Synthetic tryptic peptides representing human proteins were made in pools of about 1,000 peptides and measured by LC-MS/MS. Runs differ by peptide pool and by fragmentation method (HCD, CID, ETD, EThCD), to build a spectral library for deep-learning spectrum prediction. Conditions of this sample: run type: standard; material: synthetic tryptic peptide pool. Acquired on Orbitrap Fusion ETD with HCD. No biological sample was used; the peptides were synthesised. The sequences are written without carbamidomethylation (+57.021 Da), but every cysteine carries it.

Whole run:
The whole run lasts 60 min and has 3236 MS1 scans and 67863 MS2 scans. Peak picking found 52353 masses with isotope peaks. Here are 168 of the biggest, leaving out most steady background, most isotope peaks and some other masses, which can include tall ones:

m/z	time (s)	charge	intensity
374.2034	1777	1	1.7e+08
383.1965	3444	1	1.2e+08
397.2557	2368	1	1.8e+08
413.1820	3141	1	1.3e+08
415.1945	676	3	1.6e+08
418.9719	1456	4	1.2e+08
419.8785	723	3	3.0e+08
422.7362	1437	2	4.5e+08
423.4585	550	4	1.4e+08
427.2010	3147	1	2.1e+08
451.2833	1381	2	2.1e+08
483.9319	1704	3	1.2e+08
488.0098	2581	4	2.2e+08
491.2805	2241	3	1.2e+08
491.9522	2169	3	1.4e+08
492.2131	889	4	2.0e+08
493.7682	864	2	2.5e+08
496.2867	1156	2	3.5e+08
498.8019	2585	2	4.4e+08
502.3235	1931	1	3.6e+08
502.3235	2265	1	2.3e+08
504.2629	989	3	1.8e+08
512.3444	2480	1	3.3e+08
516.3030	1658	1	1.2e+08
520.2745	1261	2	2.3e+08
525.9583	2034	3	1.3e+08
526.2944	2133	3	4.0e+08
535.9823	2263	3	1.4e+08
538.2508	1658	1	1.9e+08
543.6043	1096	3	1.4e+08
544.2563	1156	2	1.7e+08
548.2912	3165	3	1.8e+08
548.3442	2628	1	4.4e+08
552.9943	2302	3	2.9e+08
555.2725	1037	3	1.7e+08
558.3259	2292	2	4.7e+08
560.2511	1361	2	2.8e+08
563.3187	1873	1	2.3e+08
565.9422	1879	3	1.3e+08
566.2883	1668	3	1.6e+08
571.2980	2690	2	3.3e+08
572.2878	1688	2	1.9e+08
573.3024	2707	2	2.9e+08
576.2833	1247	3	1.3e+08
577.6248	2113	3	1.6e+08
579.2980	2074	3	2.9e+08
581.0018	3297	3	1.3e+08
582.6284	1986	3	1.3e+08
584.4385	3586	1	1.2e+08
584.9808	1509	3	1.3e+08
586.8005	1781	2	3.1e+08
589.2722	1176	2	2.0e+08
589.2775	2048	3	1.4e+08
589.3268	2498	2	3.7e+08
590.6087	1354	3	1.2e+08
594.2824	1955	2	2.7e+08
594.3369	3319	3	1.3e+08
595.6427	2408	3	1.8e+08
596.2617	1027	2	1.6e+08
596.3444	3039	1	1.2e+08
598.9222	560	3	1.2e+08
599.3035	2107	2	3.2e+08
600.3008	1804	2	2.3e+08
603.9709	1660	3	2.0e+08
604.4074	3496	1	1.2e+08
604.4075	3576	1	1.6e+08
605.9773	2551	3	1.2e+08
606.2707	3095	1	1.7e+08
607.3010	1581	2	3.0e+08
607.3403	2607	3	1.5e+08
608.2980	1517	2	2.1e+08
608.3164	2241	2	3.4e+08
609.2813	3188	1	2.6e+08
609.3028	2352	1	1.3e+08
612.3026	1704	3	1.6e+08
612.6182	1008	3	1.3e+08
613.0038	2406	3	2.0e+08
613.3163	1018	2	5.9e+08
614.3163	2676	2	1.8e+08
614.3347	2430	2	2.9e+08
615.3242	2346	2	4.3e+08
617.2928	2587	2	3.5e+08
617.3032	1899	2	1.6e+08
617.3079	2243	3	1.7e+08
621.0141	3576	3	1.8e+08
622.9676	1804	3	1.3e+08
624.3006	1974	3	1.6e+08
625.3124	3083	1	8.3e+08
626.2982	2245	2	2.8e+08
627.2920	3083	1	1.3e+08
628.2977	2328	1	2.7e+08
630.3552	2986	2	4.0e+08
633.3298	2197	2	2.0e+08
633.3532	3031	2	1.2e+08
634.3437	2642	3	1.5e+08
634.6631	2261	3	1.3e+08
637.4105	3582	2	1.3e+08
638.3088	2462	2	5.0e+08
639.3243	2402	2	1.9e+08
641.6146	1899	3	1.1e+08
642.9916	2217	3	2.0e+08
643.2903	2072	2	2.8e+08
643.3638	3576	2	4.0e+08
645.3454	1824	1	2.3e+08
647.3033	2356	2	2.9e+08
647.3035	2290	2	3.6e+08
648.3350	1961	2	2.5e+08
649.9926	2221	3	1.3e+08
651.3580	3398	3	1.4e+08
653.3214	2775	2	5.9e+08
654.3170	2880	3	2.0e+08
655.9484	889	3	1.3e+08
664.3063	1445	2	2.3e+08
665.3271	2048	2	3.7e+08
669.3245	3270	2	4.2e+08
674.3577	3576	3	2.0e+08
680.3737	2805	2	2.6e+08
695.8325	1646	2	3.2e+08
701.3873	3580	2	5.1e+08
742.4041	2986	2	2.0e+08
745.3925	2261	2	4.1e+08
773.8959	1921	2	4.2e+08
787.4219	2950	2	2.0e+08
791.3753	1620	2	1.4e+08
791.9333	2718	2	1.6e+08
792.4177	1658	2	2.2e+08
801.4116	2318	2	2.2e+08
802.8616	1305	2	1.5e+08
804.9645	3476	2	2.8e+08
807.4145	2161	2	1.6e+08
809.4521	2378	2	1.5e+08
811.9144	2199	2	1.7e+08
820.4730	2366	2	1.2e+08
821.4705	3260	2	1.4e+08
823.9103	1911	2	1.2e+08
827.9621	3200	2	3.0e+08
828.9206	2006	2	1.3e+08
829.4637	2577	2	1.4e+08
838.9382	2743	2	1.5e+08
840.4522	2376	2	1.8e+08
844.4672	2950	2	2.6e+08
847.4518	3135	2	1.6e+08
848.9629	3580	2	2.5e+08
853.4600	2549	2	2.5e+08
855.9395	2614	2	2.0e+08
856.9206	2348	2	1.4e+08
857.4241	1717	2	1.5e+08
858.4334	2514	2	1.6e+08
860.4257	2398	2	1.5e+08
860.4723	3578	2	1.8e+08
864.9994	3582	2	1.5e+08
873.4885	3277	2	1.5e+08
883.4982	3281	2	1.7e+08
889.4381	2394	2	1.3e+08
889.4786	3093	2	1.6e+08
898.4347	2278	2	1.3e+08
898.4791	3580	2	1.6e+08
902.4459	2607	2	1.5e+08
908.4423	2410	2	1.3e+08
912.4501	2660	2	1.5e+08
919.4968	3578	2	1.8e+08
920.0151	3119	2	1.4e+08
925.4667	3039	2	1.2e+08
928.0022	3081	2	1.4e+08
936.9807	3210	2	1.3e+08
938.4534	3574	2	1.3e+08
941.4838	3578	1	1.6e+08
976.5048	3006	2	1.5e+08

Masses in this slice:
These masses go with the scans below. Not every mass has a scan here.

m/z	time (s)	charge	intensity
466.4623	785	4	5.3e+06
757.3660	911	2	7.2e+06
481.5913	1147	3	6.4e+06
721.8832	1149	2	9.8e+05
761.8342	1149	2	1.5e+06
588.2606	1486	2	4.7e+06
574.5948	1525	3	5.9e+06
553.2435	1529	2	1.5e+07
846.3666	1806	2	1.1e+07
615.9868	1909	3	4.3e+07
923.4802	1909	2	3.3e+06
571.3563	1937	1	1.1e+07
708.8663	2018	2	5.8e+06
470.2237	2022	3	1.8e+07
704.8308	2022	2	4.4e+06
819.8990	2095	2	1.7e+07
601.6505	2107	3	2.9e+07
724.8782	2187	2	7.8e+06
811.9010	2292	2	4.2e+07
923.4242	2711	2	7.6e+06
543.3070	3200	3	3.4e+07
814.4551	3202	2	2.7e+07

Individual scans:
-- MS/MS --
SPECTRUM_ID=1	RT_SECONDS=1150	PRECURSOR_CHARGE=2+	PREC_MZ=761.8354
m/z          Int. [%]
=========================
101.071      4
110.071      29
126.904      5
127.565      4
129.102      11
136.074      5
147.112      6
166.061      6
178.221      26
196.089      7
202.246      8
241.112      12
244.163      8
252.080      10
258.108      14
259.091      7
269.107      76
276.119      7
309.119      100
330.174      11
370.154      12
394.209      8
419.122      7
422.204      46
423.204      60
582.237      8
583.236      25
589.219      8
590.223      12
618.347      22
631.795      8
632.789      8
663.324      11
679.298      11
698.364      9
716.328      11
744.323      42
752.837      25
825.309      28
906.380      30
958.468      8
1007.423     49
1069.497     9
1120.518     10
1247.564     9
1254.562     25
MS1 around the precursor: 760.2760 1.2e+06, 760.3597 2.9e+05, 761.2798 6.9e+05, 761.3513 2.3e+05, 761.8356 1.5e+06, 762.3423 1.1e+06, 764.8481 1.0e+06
Top candidate: MHTVKTPYECQE
Estimated probability: 90%
Could also be: none close
Interpreted peaks:
276.119 y2+
825.309 y6+
1254.562 y10+
269.107 b2+
370.154 b3+
698.364 b6+
958.468 b8+
1247.564 b10+
258.108 y2-H2O+
259.091 y2-NH3+
419.122 y3-NH3+
1069.497 b9-H2O+
679.298 b11-H2O++
241.112 a2+
752.837 p-H2O++
101.071 imm Q
110.071 imm H
136.074 imm Y

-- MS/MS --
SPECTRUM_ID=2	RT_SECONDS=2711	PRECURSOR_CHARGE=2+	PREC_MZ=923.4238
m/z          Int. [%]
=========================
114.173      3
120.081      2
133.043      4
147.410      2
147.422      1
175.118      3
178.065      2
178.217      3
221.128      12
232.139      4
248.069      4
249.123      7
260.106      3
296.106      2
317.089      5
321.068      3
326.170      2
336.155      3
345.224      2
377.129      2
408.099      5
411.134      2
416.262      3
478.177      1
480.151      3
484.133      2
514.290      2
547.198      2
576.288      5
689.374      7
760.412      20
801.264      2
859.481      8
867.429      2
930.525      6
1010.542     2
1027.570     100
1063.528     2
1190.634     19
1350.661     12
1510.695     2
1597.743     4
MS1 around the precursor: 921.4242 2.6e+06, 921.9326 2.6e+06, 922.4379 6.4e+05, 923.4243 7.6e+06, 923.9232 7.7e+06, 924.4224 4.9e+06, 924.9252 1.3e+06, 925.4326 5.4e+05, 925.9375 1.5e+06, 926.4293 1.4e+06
Top candidate: TFSCCYPAVALCALGR
Estimated probability: 99%
Could also be: none close
Interpreted peaks:
175.118 y1+
232.139 y2+
345.224 y3+
416.262 y4+
576.288 y5+
689.374 y6+
760.412 y7+
859.481 y8+
930.525 y9+
1027.570 y10+
514.290 y10++
1190.634 y11+
1350.661 y12+
1510.695 y13+
1597.743 y14+
249.123 b2+
336.155 b3+
1010.542 y10-NH3+
478.177 b4-H2O+
801.264 b6-H2O+
221.128 a2+
248.069 internal-SC
321.068 internal-CC
408.099 internal-SCC
484.133 internal-CCY
120.081 imm F
133.043 imm C(cam)

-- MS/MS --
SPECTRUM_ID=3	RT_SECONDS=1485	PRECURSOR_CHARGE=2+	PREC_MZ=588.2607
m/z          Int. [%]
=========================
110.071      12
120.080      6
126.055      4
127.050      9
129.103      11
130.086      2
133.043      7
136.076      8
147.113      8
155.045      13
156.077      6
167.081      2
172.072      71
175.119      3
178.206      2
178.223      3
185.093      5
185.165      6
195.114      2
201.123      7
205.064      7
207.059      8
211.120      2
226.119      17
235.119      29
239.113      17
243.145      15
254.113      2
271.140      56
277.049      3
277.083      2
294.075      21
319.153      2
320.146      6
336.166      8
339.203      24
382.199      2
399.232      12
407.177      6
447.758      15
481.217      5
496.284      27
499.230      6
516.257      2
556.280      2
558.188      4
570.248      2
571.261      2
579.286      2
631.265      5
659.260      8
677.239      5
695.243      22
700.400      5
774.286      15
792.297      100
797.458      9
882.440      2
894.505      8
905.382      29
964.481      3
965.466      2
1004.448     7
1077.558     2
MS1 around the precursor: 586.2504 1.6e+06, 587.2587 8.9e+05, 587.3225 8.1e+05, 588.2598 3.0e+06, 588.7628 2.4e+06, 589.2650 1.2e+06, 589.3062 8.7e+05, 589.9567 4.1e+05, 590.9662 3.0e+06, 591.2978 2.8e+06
Top candidate: GNVIPHTYCD
Estimated probability: 99%
Could also be: none close
Interpreted peaks:
294.075 y2+
558.188 y4+
695.243 y5+
792.297 y6+
905.382 y7+
1004.448 y8+
172.072 b2+
271.140 b3+
882.440 b8+
677.239 y5-H2O+
774.286 y6-H2O+
155.045 b2-NH3+
254.113 b3-NH3+
243.145 a3+
211.120 internal-HT-CO
235.119 internal-PH
239.113 internal-HT
336.166 internal-PHT
499.230 internal-PHTY
659.260 internal-PHTYC
110.071 imm H
133.043 imm C(cam)
136.076 imm Y

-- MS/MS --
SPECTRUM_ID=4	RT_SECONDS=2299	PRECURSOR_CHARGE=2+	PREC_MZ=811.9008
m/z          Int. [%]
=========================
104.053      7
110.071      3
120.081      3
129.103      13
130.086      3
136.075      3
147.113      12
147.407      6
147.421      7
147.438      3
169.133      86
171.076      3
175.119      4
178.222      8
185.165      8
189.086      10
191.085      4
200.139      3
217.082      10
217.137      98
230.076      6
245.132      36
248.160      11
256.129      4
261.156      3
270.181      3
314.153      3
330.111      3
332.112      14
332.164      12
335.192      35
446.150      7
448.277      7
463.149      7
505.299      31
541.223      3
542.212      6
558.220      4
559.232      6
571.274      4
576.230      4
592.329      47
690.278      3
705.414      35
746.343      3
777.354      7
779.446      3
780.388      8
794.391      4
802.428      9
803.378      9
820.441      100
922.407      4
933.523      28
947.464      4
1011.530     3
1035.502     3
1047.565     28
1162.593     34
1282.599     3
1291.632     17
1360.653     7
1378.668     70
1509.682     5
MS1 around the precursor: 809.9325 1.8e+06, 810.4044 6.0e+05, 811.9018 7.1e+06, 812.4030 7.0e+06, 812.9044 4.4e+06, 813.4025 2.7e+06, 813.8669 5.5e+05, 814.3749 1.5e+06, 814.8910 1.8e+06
Top candidate: LMSEDNIDLSGLSTK
Estimated probability: 99%
Could also be: none close
Interpreted peaks:
147.113 y1+
248.160 y2+
335.192 y3+
448.277 y4+
505.299 y5+
592.329 y6+
705.414 y7+
820.441 y8+
933.523 y9+
1047.565 y10+
1162.593 y11+
1291.632 y12+
1378.668 y13+
245.132 b2+
332.164 b3+
576.230 b5+
690.278 b6+
129.103 y1-H2O+
130.086 y1-NH3+
802.428 y8-H2O+
1360.653 y13-H2O+
314.153 b3-H2O+
558.220 b5-H2O+
217.137 a2+
171.076 internal-ST-H2O
189.086 internal-ST
217.082 internal-SE
230.076 internal-DN
332.112 internal-SED
446.150 internal-SEDN
463.149 internal-MSED
104.053 imm M

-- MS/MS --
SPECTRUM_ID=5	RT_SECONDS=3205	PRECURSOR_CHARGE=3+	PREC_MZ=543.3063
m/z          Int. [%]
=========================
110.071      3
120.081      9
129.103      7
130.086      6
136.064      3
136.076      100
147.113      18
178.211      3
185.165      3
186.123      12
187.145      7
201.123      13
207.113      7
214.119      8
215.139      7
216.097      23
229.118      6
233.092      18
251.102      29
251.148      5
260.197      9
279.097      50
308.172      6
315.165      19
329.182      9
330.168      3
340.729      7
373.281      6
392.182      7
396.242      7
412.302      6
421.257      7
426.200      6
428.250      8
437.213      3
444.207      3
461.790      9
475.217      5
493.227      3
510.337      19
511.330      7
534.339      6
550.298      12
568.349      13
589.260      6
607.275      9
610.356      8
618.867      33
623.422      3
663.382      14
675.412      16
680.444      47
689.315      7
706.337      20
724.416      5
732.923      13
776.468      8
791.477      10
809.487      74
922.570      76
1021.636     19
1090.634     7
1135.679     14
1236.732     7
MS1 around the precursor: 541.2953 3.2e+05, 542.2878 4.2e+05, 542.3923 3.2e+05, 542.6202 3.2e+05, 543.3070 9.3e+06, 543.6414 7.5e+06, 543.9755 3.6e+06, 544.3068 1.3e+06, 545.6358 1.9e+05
Top candidate: YDITNVLEGIHLIK
Estimated probability: 99%
Could also be: none close
Interpreted peaks:
147.113 y1+
260.197 y2+
373.281 y3+
187.145 y3++
510.337 y4+
623.422 y5+
680.444 y6+
340.729 y6++
809.487 y7+
922.570 y8+
461.790 y8++
1021.636 y9+
511.330 y9++
1135.679 y10+
568.349 y10++
1236.732 y11+
618.867 y11++
675.412 y12++
732.923 y13++
279.097 b2+
392.182 b3+
493.227 b4+
607.275 b5+
706.337 b6+
129.103 y1-H2O+
130.086 y1-NH3+
791.477 y7-H2O+
396.242 y7-H2O++
610.356 y11-NH3++
724.416 y13-NH3++
475.217 b4-H2O+
589.260 b5-H2O+
689.315 b6-NH3+
251.102 a2+
186.123 internal-NV-CO
201.123 internal-DI-CO
214.119 internal-NV
215.139 internal-IT
216.097 internal-TN
229.118 internal-DI
251.148 internal-IH
308.172 internal-GIH
315.165 internal-TNV
329.182 internal-ITN
330.168 internal-DIT
421.257 internal-GIHL
428.250 internal-ITNV
437.213 internal-EGIH
444.207 internal-DITN
110.071 imm H
136.076 imm Y

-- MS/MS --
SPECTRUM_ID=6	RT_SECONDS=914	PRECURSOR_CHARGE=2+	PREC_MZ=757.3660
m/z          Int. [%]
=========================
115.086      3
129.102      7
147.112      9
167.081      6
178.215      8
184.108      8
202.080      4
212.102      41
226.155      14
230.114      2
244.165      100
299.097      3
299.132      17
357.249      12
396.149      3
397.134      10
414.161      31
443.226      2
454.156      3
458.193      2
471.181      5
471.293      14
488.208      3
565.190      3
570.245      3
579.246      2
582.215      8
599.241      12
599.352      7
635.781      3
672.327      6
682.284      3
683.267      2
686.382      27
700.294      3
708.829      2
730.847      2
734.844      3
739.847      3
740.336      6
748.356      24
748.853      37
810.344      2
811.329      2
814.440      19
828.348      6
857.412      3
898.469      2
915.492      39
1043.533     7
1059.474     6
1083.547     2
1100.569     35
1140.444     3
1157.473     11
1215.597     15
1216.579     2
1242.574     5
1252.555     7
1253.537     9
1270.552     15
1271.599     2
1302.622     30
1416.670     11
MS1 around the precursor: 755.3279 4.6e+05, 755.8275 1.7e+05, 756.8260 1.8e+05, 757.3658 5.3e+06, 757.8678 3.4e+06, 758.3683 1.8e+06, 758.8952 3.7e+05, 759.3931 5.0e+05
Top candidate: PNSDGQTQSQNLPK
Estimated probability: 99%
Could also be: none close
Interpreted peaks:
147.112 y1+
244.165 y2+
357.249 y3+
471.293 y4+
599.352 y5+
686.382 y6+
814.440 y7+
915.492 y8+
1043.533 y9+
1100.569 y10+
1215.597 y11+
1302.622 y12+
1416.670 y13+
708.829 y13++
212.102 b2+
299.132 b3+
414.161 b4+
471.181 b5+
599.241 b6+
700.294 b7+
828.348 b8+
1157.473 b11+
1270.552 b12+
129.102 y1-H2O+
226.155 y2-H2O+
898.469 y8-NH3+
1083.547 y10-NH3+
396.149 b4-H2O+
397.134 b4-NH3+
454.156 b5-NH3+
582.215 b6-NH3+
682.284 b7-H2O+
683.267 b7-NH3+
810.344 b8-H2O+
811.329 b8-NH3+
1140.444 b11-NH3+
1252.555 b12-H2O+
1253.537 b12-NH3+
184.108 a2+
1242.574 a12+
748.356 p-H2O++
748.853 p-NH3++
202.080 internal-NS
230.114 internal-QT
443.226 internal-SQNL
458.193 internal-QSQN

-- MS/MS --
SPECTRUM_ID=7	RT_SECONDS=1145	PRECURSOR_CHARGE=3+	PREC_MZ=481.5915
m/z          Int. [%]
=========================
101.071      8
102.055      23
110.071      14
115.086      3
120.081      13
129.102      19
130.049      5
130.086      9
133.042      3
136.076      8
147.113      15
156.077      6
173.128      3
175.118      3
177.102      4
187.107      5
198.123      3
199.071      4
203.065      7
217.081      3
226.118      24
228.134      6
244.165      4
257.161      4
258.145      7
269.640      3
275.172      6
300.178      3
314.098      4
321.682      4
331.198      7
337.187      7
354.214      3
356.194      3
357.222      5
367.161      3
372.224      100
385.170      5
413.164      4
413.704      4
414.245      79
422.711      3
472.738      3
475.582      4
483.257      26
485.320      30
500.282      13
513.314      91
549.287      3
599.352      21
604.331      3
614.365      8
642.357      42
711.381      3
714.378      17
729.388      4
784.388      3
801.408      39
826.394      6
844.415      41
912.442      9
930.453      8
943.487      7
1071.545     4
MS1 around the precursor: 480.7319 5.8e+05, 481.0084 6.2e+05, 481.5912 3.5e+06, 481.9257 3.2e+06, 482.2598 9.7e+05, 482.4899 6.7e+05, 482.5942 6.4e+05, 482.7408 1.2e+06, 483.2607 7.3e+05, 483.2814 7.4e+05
Top candidate: RSLGVESDVQPQK
Estimated probability: 99%
Could also be: none close
Interpreted peaks:
147.113 y1+
275.172 y2+
372.224 y3+
500.282 y4+
599.352 y5+
300.178 y5++
714.378 y6+
801.408 y7+
930.453 y8+
357.222 b3+
414.245 b4+
513.314 b5+
257.161 b5++
642.357 b6+
321.682 b6++
729.388 b7+
844.415 b8+
422.711 b8++
943.487 b9+
1071.545 b10+
129.102 y1-H2O+
130.086 y1-NH3+
258.145 y2-NH3+
354.214 y3-H2O+
483.257 y4-NH3+
784.388 y7-NH3+
912.442 y8-H2O+
711.381 b7-H2O+
356.194 b7-H2O++
413.704 b8-H2O++
485.320 a5+
614.365 a6+
475.582 p-H2O+++
198.123 internal-QP-CO
199.071 internal-ES-H2O
203.065 internal-SD
217.081 internal-ES
226.118 internal-QP
228.134 internal-VQ
101.071 imm Q
102.055 imm E

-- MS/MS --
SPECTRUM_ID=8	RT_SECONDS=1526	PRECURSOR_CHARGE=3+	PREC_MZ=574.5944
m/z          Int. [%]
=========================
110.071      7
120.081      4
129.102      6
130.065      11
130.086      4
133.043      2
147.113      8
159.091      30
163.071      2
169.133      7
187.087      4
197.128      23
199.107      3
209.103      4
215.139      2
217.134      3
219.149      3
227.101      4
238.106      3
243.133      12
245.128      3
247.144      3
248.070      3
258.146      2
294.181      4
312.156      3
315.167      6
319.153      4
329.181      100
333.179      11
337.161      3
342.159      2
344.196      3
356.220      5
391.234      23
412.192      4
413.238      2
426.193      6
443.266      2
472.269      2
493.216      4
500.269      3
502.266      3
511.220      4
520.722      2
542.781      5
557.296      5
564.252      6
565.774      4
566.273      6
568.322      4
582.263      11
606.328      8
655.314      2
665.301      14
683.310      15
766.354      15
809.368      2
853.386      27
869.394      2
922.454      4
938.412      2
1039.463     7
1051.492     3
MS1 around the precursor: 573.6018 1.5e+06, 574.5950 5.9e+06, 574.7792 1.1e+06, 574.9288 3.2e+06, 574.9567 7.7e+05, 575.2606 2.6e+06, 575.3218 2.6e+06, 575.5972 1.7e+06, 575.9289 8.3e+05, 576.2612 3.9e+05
Top candidate: HAQSSATWSCSQPFK
Estimated probability: 99%
Could also be: none close
Interpreted peaks:
147.113 y1+
294.181 y2+
391.234 y3+
606.328 y5+
766.354 y6+
853.386 y7+
1039.463 y8+
209.103 b2+
337.161 b3+
582.263 b6+
683.310 b7+
342.159 b7++
869.394 b8+
129.102 y1-H2O+
130.086 y1-NH3+
502.266 y4-NH3+
319.153 b3-H2O+
493.216 b5-H2O+
564.252 b6-H2O+
665.301 b7-H2O+
426.193 b8-H2O++
938.412 b9-H2O+
655.314 a7+
217.134 internal-PF-CO
245.128 internal-PF
248.070 internal-SC
110.071 imm H
120.081 imm F
133.043 imm C(cam)
159.091 imm W

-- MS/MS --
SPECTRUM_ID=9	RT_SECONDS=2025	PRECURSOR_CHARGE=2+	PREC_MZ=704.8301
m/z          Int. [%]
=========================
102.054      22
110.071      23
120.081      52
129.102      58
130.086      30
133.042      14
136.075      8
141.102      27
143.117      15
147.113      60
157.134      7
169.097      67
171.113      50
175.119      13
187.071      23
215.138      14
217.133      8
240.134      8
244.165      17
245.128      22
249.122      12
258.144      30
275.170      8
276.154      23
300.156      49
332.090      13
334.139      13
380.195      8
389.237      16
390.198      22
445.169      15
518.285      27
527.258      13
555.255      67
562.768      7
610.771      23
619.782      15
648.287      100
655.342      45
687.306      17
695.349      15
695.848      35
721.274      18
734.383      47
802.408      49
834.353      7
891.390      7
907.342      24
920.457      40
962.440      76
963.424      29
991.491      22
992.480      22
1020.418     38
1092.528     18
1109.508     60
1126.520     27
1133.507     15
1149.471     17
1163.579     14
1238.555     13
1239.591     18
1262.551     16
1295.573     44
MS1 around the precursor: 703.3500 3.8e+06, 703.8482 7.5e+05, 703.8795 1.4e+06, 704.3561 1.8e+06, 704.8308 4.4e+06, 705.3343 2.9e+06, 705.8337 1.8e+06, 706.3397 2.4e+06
Top candidate: IGEFCFHEIEK
Estimated probability: 99%
Could also be: none close
Interpreted peaks:
147.113 y1+
276.154 y2+
389.237 y3+
518.285 y4+
655.342 y5+
802.408 y6+
962.440 y7+
1109.508 y8+
555.255 y8++
1238.555 y9+
619.782 y9++
1295.573 y10+
648.287 y10++
171.113 b2+
300.156 b3+
891.390 b7+
1020.418 b8+
1133.507 b9+
1262.551 b10+
129.102 y1-H2O+
130.086 y1-NH3+
258.144 y2-H2O+
610.771 y9-H2O++
143.117 a2+
187.071 internal-GE
334.139 internal-GEF
380.195 internal-HEI
445.169 internal-CFH
527.258 internal-FHEI
102.054 imm E
110.071 imm H
120.081 imm F
133.042 imm C(cam)

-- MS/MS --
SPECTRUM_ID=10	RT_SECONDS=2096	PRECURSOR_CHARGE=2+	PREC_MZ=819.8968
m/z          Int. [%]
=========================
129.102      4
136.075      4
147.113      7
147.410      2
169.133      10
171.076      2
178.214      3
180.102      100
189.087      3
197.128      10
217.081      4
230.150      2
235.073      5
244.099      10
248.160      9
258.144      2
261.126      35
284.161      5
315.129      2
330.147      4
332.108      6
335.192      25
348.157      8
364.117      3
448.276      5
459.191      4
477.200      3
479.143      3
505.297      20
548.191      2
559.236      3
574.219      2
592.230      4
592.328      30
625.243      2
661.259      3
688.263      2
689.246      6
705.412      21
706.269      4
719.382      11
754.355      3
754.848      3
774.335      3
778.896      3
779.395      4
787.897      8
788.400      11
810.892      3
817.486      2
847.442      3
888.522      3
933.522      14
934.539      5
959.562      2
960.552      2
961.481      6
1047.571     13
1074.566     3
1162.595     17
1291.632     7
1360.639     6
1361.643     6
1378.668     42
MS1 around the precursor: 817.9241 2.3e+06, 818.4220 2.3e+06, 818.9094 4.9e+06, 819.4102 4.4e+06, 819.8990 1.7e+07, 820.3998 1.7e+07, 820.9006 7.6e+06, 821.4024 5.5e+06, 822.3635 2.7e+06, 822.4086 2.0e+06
Relative to scan 4, this peptide measures about 15.99 Da heavier. The peaks in common include that scan's y5+, y6+, y7+, y9+, y10+, y11+, y12+ and y13+. Moved by the same mass: scan 4's b2+ to 261.126, b3+ to 348.157, b5+ to 592.230, b6+ to 706.269.
Top candidate: LM[Oxidation]SEDNIDLSGLSTK
Estimated probability: 99%
Could also be: none close
Interpreted peaks:
147.113 y1+
248.160 y2+
335.192 y3+
448.276 y4+
505.297 y5+
592.328 y6+
705.412 y7+
933.522 y9+
1047.571 y10+
1162.595 y11+
1291.632 y12+
1378.668 y13+
261.126 b2+
348.157 b3+
477.200 b4+
592.230 b5+
706.269 b6+
129.102 y1-H2O+
230.150 y2-H2O+
1361.643 y13-NH3+
754.355 y14-H2O++
754.848 y14-NH3++
197.128 b2-CH4SO+
284.161 b3-CH4SO+
330.147 b3-H2O+
459.191 b4-H2O+
574.219 b5-H2O+
688.263 b6-H2O+
689.246 b6-NH3+
787.897 p-CH4SO++
810.892 p-H2O++
171.076 internal-ST-H2O
189.087 internal-ST
217.081 internal-SE
235.073 internal-M[Oxidation]S
258.144 internal-LSG
332.108 internal-SED
364.117 internal-M[Oxidation]SE
479.143 internal-M[Oxidation]SED
788.400 p-CH4SO++ 13C
934.539 y9+ 13C

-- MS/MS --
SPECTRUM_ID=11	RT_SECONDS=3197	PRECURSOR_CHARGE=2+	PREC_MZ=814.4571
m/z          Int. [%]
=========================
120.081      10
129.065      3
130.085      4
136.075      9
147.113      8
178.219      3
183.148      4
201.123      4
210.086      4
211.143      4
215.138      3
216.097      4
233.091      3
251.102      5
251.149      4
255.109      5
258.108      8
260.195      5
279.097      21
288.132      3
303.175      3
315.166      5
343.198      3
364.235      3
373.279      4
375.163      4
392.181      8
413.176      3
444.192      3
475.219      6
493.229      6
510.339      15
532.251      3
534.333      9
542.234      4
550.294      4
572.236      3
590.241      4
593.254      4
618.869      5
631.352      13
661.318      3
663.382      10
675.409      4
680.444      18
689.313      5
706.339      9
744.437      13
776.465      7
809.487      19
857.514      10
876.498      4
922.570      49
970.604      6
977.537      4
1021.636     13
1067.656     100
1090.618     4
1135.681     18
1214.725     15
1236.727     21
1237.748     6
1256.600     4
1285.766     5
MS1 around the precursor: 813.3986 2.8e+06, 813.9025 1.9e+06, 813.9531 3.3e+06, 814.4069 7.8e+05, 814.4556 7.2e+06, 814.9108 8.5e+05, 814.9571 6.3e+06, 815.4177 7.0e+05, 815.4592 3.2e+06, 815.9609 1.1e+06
Same neutral mass as scan 5, at another charge and at about the same time. Shared peaks include scan 5's y6+, y7+, y8+, y9+, y10+, y11+, y11++ and y12++.
Top candidate: YDITNVLEGIHLIK
Estimated probability: 99%
Could also be: none close
Interpreted peaks:
147.113 y1+
260.195 y2+
373.279 y3+
510.339 y4+
680.444 y6+
809.487 y7+
922.570 y8+
1021.636 y9+
1135.681 y10+
1236.727 y11+
618.869 y11++
675.409 y12++
279.097 b2+
392.181 b3+
493.229 b4+
706.339 b6+
130.085 y1-NH3+
475.219 b4-H2O+
590.241 b5-NH3+
689.313 b6-NH3+
251.102 a2+
215.138 internal-IT
216.097 internal-TN
251.149 internal-IH
315.166 internal-TNV
364.235 internal-IHL
136.075 imm Y
1237.748 y11+ 13C

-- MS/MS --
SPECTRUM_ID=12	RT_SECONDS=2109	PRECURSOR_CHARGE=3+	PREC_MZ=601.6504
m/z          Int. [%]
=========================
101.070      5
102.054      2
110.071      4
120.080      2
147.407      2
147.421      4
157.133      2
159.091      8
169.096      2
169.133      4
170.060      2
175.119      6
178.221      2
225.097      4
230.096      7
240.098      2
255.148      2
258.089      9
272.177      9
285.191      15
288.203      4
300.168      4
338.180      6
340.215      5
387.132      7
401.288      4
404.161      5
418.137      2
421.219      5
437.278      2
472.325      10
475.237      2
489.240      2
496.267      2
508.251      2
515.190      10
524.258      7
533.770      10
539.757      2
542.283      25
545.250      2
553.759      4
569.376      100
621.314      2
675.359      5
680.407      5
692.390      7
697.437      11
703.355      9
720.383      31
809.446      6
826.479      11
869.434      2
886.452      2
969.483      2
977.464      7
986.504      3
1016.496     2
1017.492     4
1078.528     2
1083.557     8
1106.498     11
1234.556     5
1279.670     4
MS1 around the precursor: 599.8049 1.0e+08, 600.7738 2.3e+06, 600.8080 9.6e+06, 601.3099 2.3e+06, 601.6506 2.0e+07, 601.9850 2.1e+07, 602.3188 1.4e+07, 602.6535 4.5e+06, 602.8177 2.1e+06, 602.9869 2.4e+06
Top candidate: WLSHPVPCEQPALLR
Estimated probability: 99%
Could also be: none close
Interpreted peaks:
175.119 y1+
288.203 y2+
401.288 y3+
472.325 y4+
569.376 y5+
285.191 y5++
697.437 y6+
826.479 y7+
986.504 y8+
1083.557 y9+
542.283 y9++
1279.670 y11+
300.168 b2+
524.258 b4+
621.314 b5+
720.383 b6+
977.464 b8+
489.240 b8++
1106.498 b9+
553.759 b9++
1234.556 b10+
680.407 y6-NH3+
809.446 y7-NH3+
969.483 y8-NH3+
533.770 y9-NH3++
272.177 a2+
496.267 a4+
692.390 a6+
169.096 internal-PA
225.097 internal-SH
230.096 internal-PC-CO
258.089 internal-PC
338.180 internal-LSH
387.132 internal-PCE
418.137 internal-CEQ
421.219 internal-SHPV
515.190 internal-PCEQ
101.070 imm Q
102.054 imm E
110.071 imm H
159.091 imm W

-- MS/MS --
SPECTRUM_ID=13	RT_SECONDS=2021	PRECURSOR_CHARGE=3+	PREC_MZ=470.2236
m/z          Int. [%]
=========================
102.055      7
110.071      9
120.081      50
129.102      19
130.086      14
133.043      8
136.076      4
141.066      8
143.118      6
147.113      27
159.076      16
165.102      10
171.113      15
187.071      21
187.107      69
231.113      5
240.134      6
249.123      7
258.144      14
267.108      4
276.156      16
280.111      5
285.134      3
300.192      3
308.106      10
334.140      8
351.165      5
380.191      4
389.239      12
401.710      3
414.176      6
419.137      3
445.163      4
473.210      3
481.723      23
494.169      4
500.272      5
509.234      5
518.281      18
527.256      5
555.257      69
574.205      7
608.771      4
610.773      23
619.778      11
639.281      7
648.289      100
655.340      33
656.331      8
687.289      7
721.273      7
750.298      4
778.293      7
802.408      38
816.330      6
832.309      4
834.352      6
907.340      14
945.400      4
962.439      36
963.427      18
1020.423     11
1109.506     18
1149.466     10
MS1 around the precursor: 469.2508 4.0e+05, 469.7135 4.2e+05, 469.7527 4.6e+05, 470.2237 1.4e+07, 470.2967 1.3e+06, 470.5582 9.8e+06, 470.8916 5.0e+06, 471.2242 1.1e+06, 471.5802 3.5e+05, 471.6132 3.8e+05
The same neutral mass as scan 9, in a different charge state and at about the same time. The peaks in common include scan 9's y4+, y5+, y6+, y7+, y8+, y8++, y9++ and y10++.
Top candidate: IGEFCFHEIEK
Estimated probability: 99%
Could also be: none close
Interpreted peaks:
147.113 y1+
276.156 y2+
389.239 y3+
518.281 y4+
655.340 y5+
802.408 y6+
401.710 y6++
962.439 y7+
481.723 y7++
1109.506 y8+
555.257 y8++
619.778 y9++
648.289 y10++
171.113 b2+
1020.423 b8+
129.102 y1-H2O+
130.086 y1-NH3+
258.144 y2-H2O+
500.272 y4-H2O+
473.210 y7-NH3++
610.773 y9-H2O++
639.281 y10-H2O++
143.118 a2+
159.076 internal-GE-CO
187.071 internal-GE
267.108 internal-HE
280.111 internal-FC-CO
285.134 internal-FH
308.106 internal-FC
334.140 internal-GEF
380.191 internal-HEI
414.176 internal-FHE
445.163 internal-CFH
494.169 internal-GEFC
509.234 internal-HEIE
527.256 internal-FHEI
574.205 internal-CFHE
102.055 imm E
110.071 imm H
120.081 imm F
133.043 imm C(cam)
963.427 y7+ 13C

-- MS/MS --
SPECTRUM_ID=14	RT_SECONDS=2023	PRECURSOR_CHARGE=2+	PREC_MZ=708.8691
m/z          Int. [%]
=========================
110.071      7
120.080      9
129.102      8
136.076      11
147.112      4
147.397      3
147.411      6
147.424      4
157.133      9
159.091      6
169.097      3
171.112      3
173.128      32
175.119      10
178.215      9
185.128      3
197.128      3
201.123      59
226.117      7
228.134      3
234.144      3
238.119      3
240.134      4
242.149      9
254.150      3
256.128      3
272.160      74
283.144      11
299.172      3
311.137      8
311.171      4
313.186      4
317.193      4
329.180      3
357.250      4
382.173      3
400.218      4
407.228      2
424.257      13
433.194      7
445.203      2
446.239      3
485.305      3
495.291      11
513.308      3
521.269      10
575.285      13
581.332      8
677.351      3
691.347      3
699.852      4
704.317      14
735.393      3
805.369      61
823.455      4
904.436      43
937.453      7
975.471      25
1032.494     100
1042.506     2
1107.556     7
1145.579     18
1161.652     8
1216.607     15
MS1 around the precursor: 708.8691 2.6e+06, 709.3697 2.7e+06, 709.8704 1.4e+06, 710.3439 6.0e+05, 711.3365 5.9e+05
Top candidate: SLALGAVTEEEAAR
Estimated probability: 99%
Could also be: none close
Interpreted peaks:
175.119 y1+
317.193 y3+
446.239 y4+
704.317 y6+
805.369 y7+
904.436 y8+
975.471 y9+
1032.494 y10+
1145.579 y11+
1216.607 y12+
201.123 b2+
272.160 b3+
513.308 b6+
254.150 b3-H2O+
424.257 b5-H2O+
495.291 b6-H2O+
173.128 a2+
485.305 a6+
157.133 internal-LA-CO
171.112 internal-LG
185.128 internal-LA
228.134 internal-GAV
242.149 internal-ALG
313.186 internal-ALGA
329.180 internal-GAVT

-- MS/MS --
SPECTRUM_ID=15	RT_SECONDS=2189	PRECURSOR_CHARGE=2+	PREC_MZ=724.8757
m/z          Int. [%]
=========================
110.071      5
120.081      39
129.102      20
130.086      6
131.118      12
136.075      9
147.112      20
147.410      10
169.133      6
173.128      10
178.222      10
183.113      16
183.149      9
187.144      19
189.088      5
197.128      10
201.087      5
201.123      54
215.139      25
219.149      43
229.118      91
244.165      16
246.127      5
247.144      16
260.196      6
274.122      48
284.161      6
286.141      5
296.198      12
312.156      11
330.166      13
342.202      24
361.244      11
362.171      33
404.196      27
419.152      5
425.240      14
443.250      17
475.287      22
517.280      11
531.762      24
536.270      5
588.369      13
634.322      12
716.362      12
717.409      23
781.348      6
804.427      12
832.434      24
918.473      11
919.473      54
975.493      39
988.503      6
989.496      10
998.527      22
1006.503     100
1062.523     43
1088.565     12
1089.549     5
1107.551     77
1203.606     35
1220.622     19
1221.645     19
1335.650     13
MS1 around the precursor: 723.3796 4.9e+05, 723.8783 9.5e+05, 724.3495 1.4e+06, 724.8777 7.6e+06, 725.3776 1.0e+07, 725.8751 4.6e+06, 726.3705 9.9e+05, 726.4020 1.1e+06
Top candidate: LDLTSSDELNTIK
Estimated probability: 99%
Could also be: none close
Interpreted peaks:
147.112 y1+
260.196 y2+
361.244 y3+
475.287 y4+
588.369 y5+
717.409 y6+
832.434 y7+
919.473 y8+
1006.503 y9+
1107.551 y10+
1220.622 y11+
1335.650 y12+
229.118 b2+
342.202 b3+
443.250 b4+
129.102 y1-H2O+
130.086 y1-NH3+
988.503 y9-H2O+
1089.549 y10-H2O+
1203.606 y11-NH3+
425.240 b4-H2O+
201.123 a2+
716.362 p-NH3++
187.144 internal-LT-CO
189.088 internal-TS
197.128 internal-LT-H2O
215.139 internal-LT
312.156 internal-DLT-H2O
330.166 internal-DLT
1221.645 y11+ 13C

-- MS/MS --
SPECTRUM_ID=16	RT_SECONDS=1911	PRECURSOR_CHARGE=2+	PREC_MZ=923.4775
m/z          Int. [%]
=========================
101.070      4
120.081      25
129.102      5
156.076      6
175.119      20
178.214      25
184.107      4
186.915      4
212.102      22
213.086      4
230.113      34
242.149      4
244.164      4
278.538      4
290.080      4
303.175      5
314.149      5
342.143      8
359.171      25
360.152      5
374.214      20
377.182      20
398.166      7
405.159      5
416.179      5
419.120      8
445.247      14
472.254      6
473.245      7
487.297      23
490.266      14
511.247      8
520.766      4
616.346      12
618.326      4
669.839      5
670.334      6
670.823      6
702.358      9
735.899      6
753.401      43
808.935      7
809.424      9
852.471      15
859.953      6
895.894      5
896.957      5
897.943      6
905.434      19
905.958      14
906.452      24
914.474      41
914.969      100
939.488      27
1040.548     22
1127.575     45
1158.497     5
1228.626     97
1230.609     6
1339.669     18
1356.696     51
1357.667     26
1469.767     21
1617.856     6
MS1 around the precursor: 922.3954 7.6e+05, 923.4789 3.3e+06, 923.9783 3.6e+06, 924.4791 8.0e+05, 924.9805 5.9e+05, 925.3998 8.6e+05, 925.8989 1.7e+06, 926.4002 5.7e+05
Top candidate: QTFLQTSTSVHELAQR
Estimated probability: 99%
Could also be: none close
Interpreted peaks:
175.119 y1+
303.175 y2+
374.214 y3+
487.297 y4+
616.346 y5+
753.401 y6+
852.471 y7+
939.488 y8+
1040.548 y9+
1127.575 y10+
1228.626 y11+
1356.696 y12+
1469.767 y13+
230.113 b2+
377.182 b3+
490.266 b4+
618.326 b5+
1230.609 b11+
1339.669 y12-NH3+
669.839 y12-H2O++
670.334 y12-NH3++
212.102 b2-H2O+
213.086 b2-NH3+
359.171 b3-H2O+
360.152 b3-NH3+
472.254 b4-H2O+
473.245 b4-NH3+
101.070 a1+
914.474 p-H2O++
914.969 p-NH3++
242.149 internal-LQ
120.081 imm F

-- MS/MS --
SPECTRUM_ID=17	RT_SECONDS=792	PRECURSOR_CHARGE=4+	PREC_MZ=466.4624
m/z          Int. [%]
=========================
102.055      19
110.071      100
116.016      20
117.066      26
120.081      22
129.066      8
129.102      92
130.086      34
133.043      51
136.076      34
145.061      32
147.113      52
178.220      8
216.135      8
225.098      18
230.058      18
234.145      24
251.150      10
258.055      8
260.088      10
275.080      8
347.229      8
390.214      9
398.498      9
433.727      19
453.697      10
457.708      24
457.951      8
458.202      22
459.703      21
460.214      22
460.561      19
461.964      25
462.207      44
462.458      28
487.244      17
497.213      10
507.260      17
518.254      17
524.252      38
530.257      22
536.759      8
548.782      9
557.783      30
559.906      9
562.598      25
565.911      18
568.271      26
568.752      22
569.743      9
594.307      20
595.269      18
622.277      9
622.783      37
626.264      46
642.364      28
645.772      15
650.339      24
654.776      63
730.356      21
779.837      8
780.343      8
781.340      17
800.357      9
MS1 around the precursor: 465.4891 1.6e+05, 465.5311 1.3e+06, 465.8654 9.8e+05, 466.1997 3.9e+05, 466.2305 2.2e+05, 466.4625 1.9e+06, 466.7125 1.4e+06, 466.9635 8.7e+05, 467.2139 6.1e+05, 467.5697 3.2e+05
Top candidate: CNECGKTFSHSAHLSK
Estimated probability: 99%
Could also be: none close
Interpreted peaks:
147.113 y1+
234.145 y2+
347.229 y3+
642.364 y6+
390.214 y7++
433.727 y8++
507.260 y9++
557.783 y10++
650.339 y12++
730.356 y13++
487.244 y13+++
530.257 y14+++
568.271 y15+++
275.080 b2+
129.102 y1-H2O+
130.086 y1-NH3+
216.135 y2-H2O+
548.782 y10-H2O++
258.055 b2-NH3+
133.043 a1+
461.964 p-H2O++++
462.207 p-NH3++++
225.098 internal-SH
251.150 internal-HL
102.055 imm E
110.071 imm H
120.081 imm F
462.458 p-NH3++++ 13C

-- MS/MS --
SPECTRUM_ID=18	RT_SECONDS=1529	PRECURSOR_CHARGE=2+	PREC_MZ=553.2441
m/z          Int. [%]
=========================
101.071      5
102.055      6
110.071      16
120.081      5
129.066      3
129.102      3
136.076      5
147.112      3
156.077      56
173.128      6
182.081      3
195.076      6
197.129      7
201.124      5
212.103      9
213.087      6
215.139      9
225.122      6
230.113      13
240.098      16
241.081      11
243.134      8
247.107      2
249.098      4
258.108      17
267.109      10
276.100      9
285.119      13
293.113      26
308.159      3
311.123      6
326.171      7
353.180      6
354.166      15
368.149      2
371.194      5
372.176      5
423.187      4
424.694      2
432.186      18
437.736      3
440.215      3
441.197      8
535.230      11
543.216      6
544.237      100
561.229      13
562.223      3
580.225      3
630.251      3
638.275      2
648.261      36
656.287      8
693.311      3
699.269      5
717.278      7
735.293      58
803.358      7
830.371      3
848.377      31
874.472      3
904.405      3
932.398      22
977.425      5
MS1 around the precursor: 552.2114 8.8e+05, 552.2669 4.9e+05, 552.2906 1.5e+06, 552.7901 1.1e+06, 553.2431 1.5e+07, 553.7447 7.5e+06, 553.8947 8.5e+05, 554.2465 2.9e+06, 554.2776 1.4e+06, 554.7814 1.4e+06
Top candidate: QELSSEFEH
Estimated probability: 99%
Could also be: none close
Interpreted peaks:
156.077 y1+
285.119 y2+
432.186 y3+
561.229 y4+
648.261 y5+
735.293 y6+
368.149 y6++
848.377 y7+
424.694 y7++
977.425 y8+
258.108 b2+
371.194 b3+
267.109 y2-H2O+
543.216 y4-H2O+
630.251 y5-H2O+
717.278 y6-H2O+
830.371 y7-H2O+
240.098 b2-H2O+
241.081 b2-NH3+
353.180 b3-H2O+
354.166 b3-NH3+
440.215 b4-H2O+
441.197 b4-NH3+
656.287 b6-H2O+
803.358 b7-H2O+
932.398 b8-H2O+
101.071 a1+
230.113 a2+
544.237 p-H2O++
173.128 internal-LS-CO
201.124 internal-LS
215.139 internal-EL-CO
225.122 internal-EL-H2O
243.134 internal-EL
102.055 imm E
110.071 imm H
120.081 imm F

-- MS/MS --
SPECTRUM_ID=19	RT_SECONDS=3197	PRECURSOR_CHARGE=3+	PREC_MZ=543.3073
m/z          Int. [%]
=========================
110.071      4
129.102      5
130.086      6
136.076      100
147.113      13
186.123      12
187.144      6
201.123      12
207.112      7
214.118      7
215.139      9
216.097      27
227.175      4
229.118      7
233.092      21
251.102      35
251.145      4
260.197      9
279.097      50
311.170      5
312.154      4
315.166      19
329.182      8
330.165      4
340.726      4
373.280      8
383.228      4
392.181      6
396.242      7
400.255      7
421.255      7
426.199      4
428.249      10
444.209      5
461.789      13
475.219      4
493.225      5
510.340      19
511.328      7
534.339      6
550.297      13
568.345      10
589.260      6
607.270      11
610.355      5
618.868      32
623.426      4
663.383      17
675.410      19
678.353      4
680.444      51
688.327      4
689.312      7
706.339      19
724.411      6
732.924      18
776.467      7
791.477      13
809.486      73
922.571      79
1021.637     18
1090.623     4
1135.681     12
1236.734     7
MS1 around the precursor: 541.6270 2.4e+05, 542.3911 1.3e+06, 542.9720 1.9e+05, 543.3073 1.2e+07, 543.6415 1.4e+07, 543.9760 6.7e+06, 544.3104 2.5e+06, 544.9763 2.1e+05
The same neutral mass as scan 11, in a different charge state and at about the same time. The peaks in common include that scan's y6+, y7+, y8+, y9+, y10+, y11+, y11++ and y12++.
Top candidate: YDITNVLEGIHLIK
Estimated probability: 99%
Could also be: none close
Interpreted peaks:
147.113 y1+
260.197 y2+
373.280 y3+
187.144 y3++
510.340 y4+
623.426 y5+
680.444 y6+
340.726 y6++
809.486 y7+
922.571 y8+
461.789 y8++
1021.637 y9+
511.328 y9++
1135.681 y10+
568.345 y10++
1236.734 y11+
618.868 y11++
675.410 y12++
732.924 y13++
279.097 b2+
392.181 b3+
493.225 b4+
607.270 b5+
706.339 b6+
129.102 y1-H2O+
130.086 y1-NH3+
791.477 y7-H2O+
396.242 y7-H2O++
610.355 y11-NH3++
724.411 y13-NH3++
475.219 b4-H2O+
589.260 b5-H2O+
688.327 b6-H2O+
689.312 b6-NH3+
251.102 a2+
678.353 a6+
186.123 internal-NV-CO
201.123 internal-DI-CO
214.118 internal-NV
215.139 internal-IT
216.097 internal-TN
227.175 internal-LI
229.118 internal-DI
251.145 internal-IH
311.170 internal-ITN-H2O
312.154 internal-DIT-H2O
315.166 internal-TNV
329.182 internal-ITN
330.165 internal-DIT
421.255 internal-GIHL
428.249 internal-ITNV
444.209 internal-DITN
110.071 imm H
136.076 imm Y

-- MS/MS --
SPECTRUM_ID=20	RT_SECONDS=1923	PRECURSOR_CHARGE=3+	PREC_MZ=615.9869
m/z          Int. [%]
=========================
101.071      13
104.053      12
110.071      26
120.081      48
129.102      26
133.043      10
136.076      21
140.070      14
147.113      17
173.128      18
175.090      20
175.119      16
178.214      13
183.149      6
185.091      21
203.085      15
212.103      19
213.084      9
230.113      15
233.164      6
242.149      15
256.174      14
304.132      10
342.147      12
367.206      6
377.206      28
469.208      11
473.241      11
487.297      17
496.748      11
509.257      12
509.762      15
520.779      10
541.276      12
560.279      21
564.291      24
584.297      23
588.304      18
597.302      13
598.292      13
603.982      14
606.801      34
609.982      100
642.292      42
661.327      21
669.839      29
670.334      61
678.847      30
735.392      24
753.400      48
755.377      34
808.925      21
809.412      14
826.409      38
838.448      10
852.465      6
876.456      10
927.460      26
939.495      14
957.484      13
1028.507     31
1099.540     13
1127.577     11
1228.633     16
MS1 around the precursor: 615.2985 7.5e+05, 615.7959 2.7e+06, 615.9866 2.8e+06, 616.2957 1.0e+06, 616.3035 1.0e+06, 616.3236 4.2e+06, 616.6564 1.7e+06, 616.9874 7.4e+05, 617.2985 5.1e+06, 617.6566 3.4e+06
Same neutral mass as scan 16, at another charge and at about the same time. The peaks in common include that scan's b2+, y1+, y4+, y6+, y7+, y8+, y10+ and y11+.
Top candidate: QTFLQTSTSVHELAQR
Estimated probability: 99%
Could also be: none close
Interpreted peaks:
175.119 y1+
487.297 y4+
753.400 y6+
377.206 y6++
852.465 y7+
939.495 y8+
520.779 y9++
1127.577 y10+
564.291 y10++
1228.633 y11+
678.847 y12++
735.392 y13++
808.925 y14++
230.113 b2+
669.839 y12-H2O++
670.334 y12-NH3++
212.103 b2-H2O+
213.084 b2-NH3+
473.241 b4-NH3+
606.801 b11-H2O++
101.071 a1+
609.982 p-H2O+++
242.149 internal-LQ
110.071 imm H
120.081 imm F

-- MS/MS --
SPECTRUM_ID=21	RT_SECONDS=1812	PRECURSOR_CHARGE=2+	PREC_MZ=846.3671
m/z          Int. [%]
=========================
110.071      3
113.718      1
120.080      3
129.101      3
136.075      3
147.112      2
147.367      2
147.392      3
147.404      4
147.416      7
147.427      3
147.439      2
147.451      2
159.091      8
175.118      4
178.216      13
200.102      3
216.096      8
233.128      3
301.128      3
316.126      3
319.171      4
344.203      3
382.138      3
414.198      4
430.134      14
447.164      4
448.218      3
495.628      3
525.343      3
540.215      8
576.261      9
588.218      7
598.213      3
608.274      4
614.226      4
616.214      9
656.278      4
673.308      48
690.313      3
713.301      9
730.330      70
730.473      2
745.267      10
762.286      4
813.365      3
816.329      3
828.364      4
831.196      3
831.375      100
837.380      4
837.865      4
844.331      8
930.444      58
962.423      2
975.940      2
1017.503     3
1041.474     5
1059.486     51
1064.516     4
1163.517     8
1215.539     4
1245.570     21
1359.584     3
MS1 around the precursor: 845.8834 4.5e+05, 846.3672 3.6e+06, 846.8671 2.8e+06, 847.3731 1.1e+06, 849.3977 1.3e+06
Top candidate: MGSGNWEVTGPPCGSR
Estimated probability: 99%
Could also be: none close
Interpreted peaks:
175.118 y1+
319.171 y3+
576.261 y5+
673.308 y6+
730.330 y7+
831.375 y8+
930.444 y9+
1059.486 y10+
1245.570 y11+
447.164 b5+
762.286 b7+
656.278 y6-NH3+
713.301 y7-NH3+
813.365 y8-H2O+
1041.474 y10-H2O+
430.134 b5-NH3+
616.214 b6-NH3+
745.267 b7-NH3+
844.331 b8-NH3+
301.128 internal-NW
316.126 internal-WE
159.091 imm W

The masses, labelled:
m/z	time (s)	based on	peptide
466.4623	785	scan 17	CNECGKTFSHSAHLSK
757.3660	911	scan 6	PNSDGQTQSQNLPK
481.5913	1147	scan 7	RSLGVESDVQPQK
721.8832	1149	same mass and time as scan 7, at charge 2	RSLGVESDVQPQK
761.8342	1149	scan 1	MHTVKTPYECQE
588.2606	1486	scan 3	GNVIPHTYCD
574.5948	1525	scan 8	HAQSSATWSCSQPFK
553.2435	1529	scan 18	QELSSEFEH
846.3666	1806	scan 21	MGSGNWEVTGPPCGSR
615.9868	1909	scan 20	QTFLQTSTSVHELAQR
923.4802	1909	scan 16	QTFLQTSTSVHELAQR
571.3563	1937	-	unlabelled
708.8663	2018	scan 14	SLALGAVTEEEAAR
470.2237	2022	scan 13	IGEFCFHEIEK
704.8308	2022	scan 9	IGEFCFHEIEK
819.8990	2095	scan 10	LM[Oxidation]SEDNIDLSGLSTK
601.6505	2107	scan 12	WLSHPVPCEQPALLR
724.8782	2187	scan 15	LDLTSSDELNTIK
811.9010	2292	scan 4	LMSEDNIDLSGLSTK
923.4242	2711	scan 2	TFSCCYPAVALCALGR
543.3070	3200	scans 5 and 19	YDITNVLEGIHLIK
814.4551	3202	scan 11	YDITNVLEGIHLIK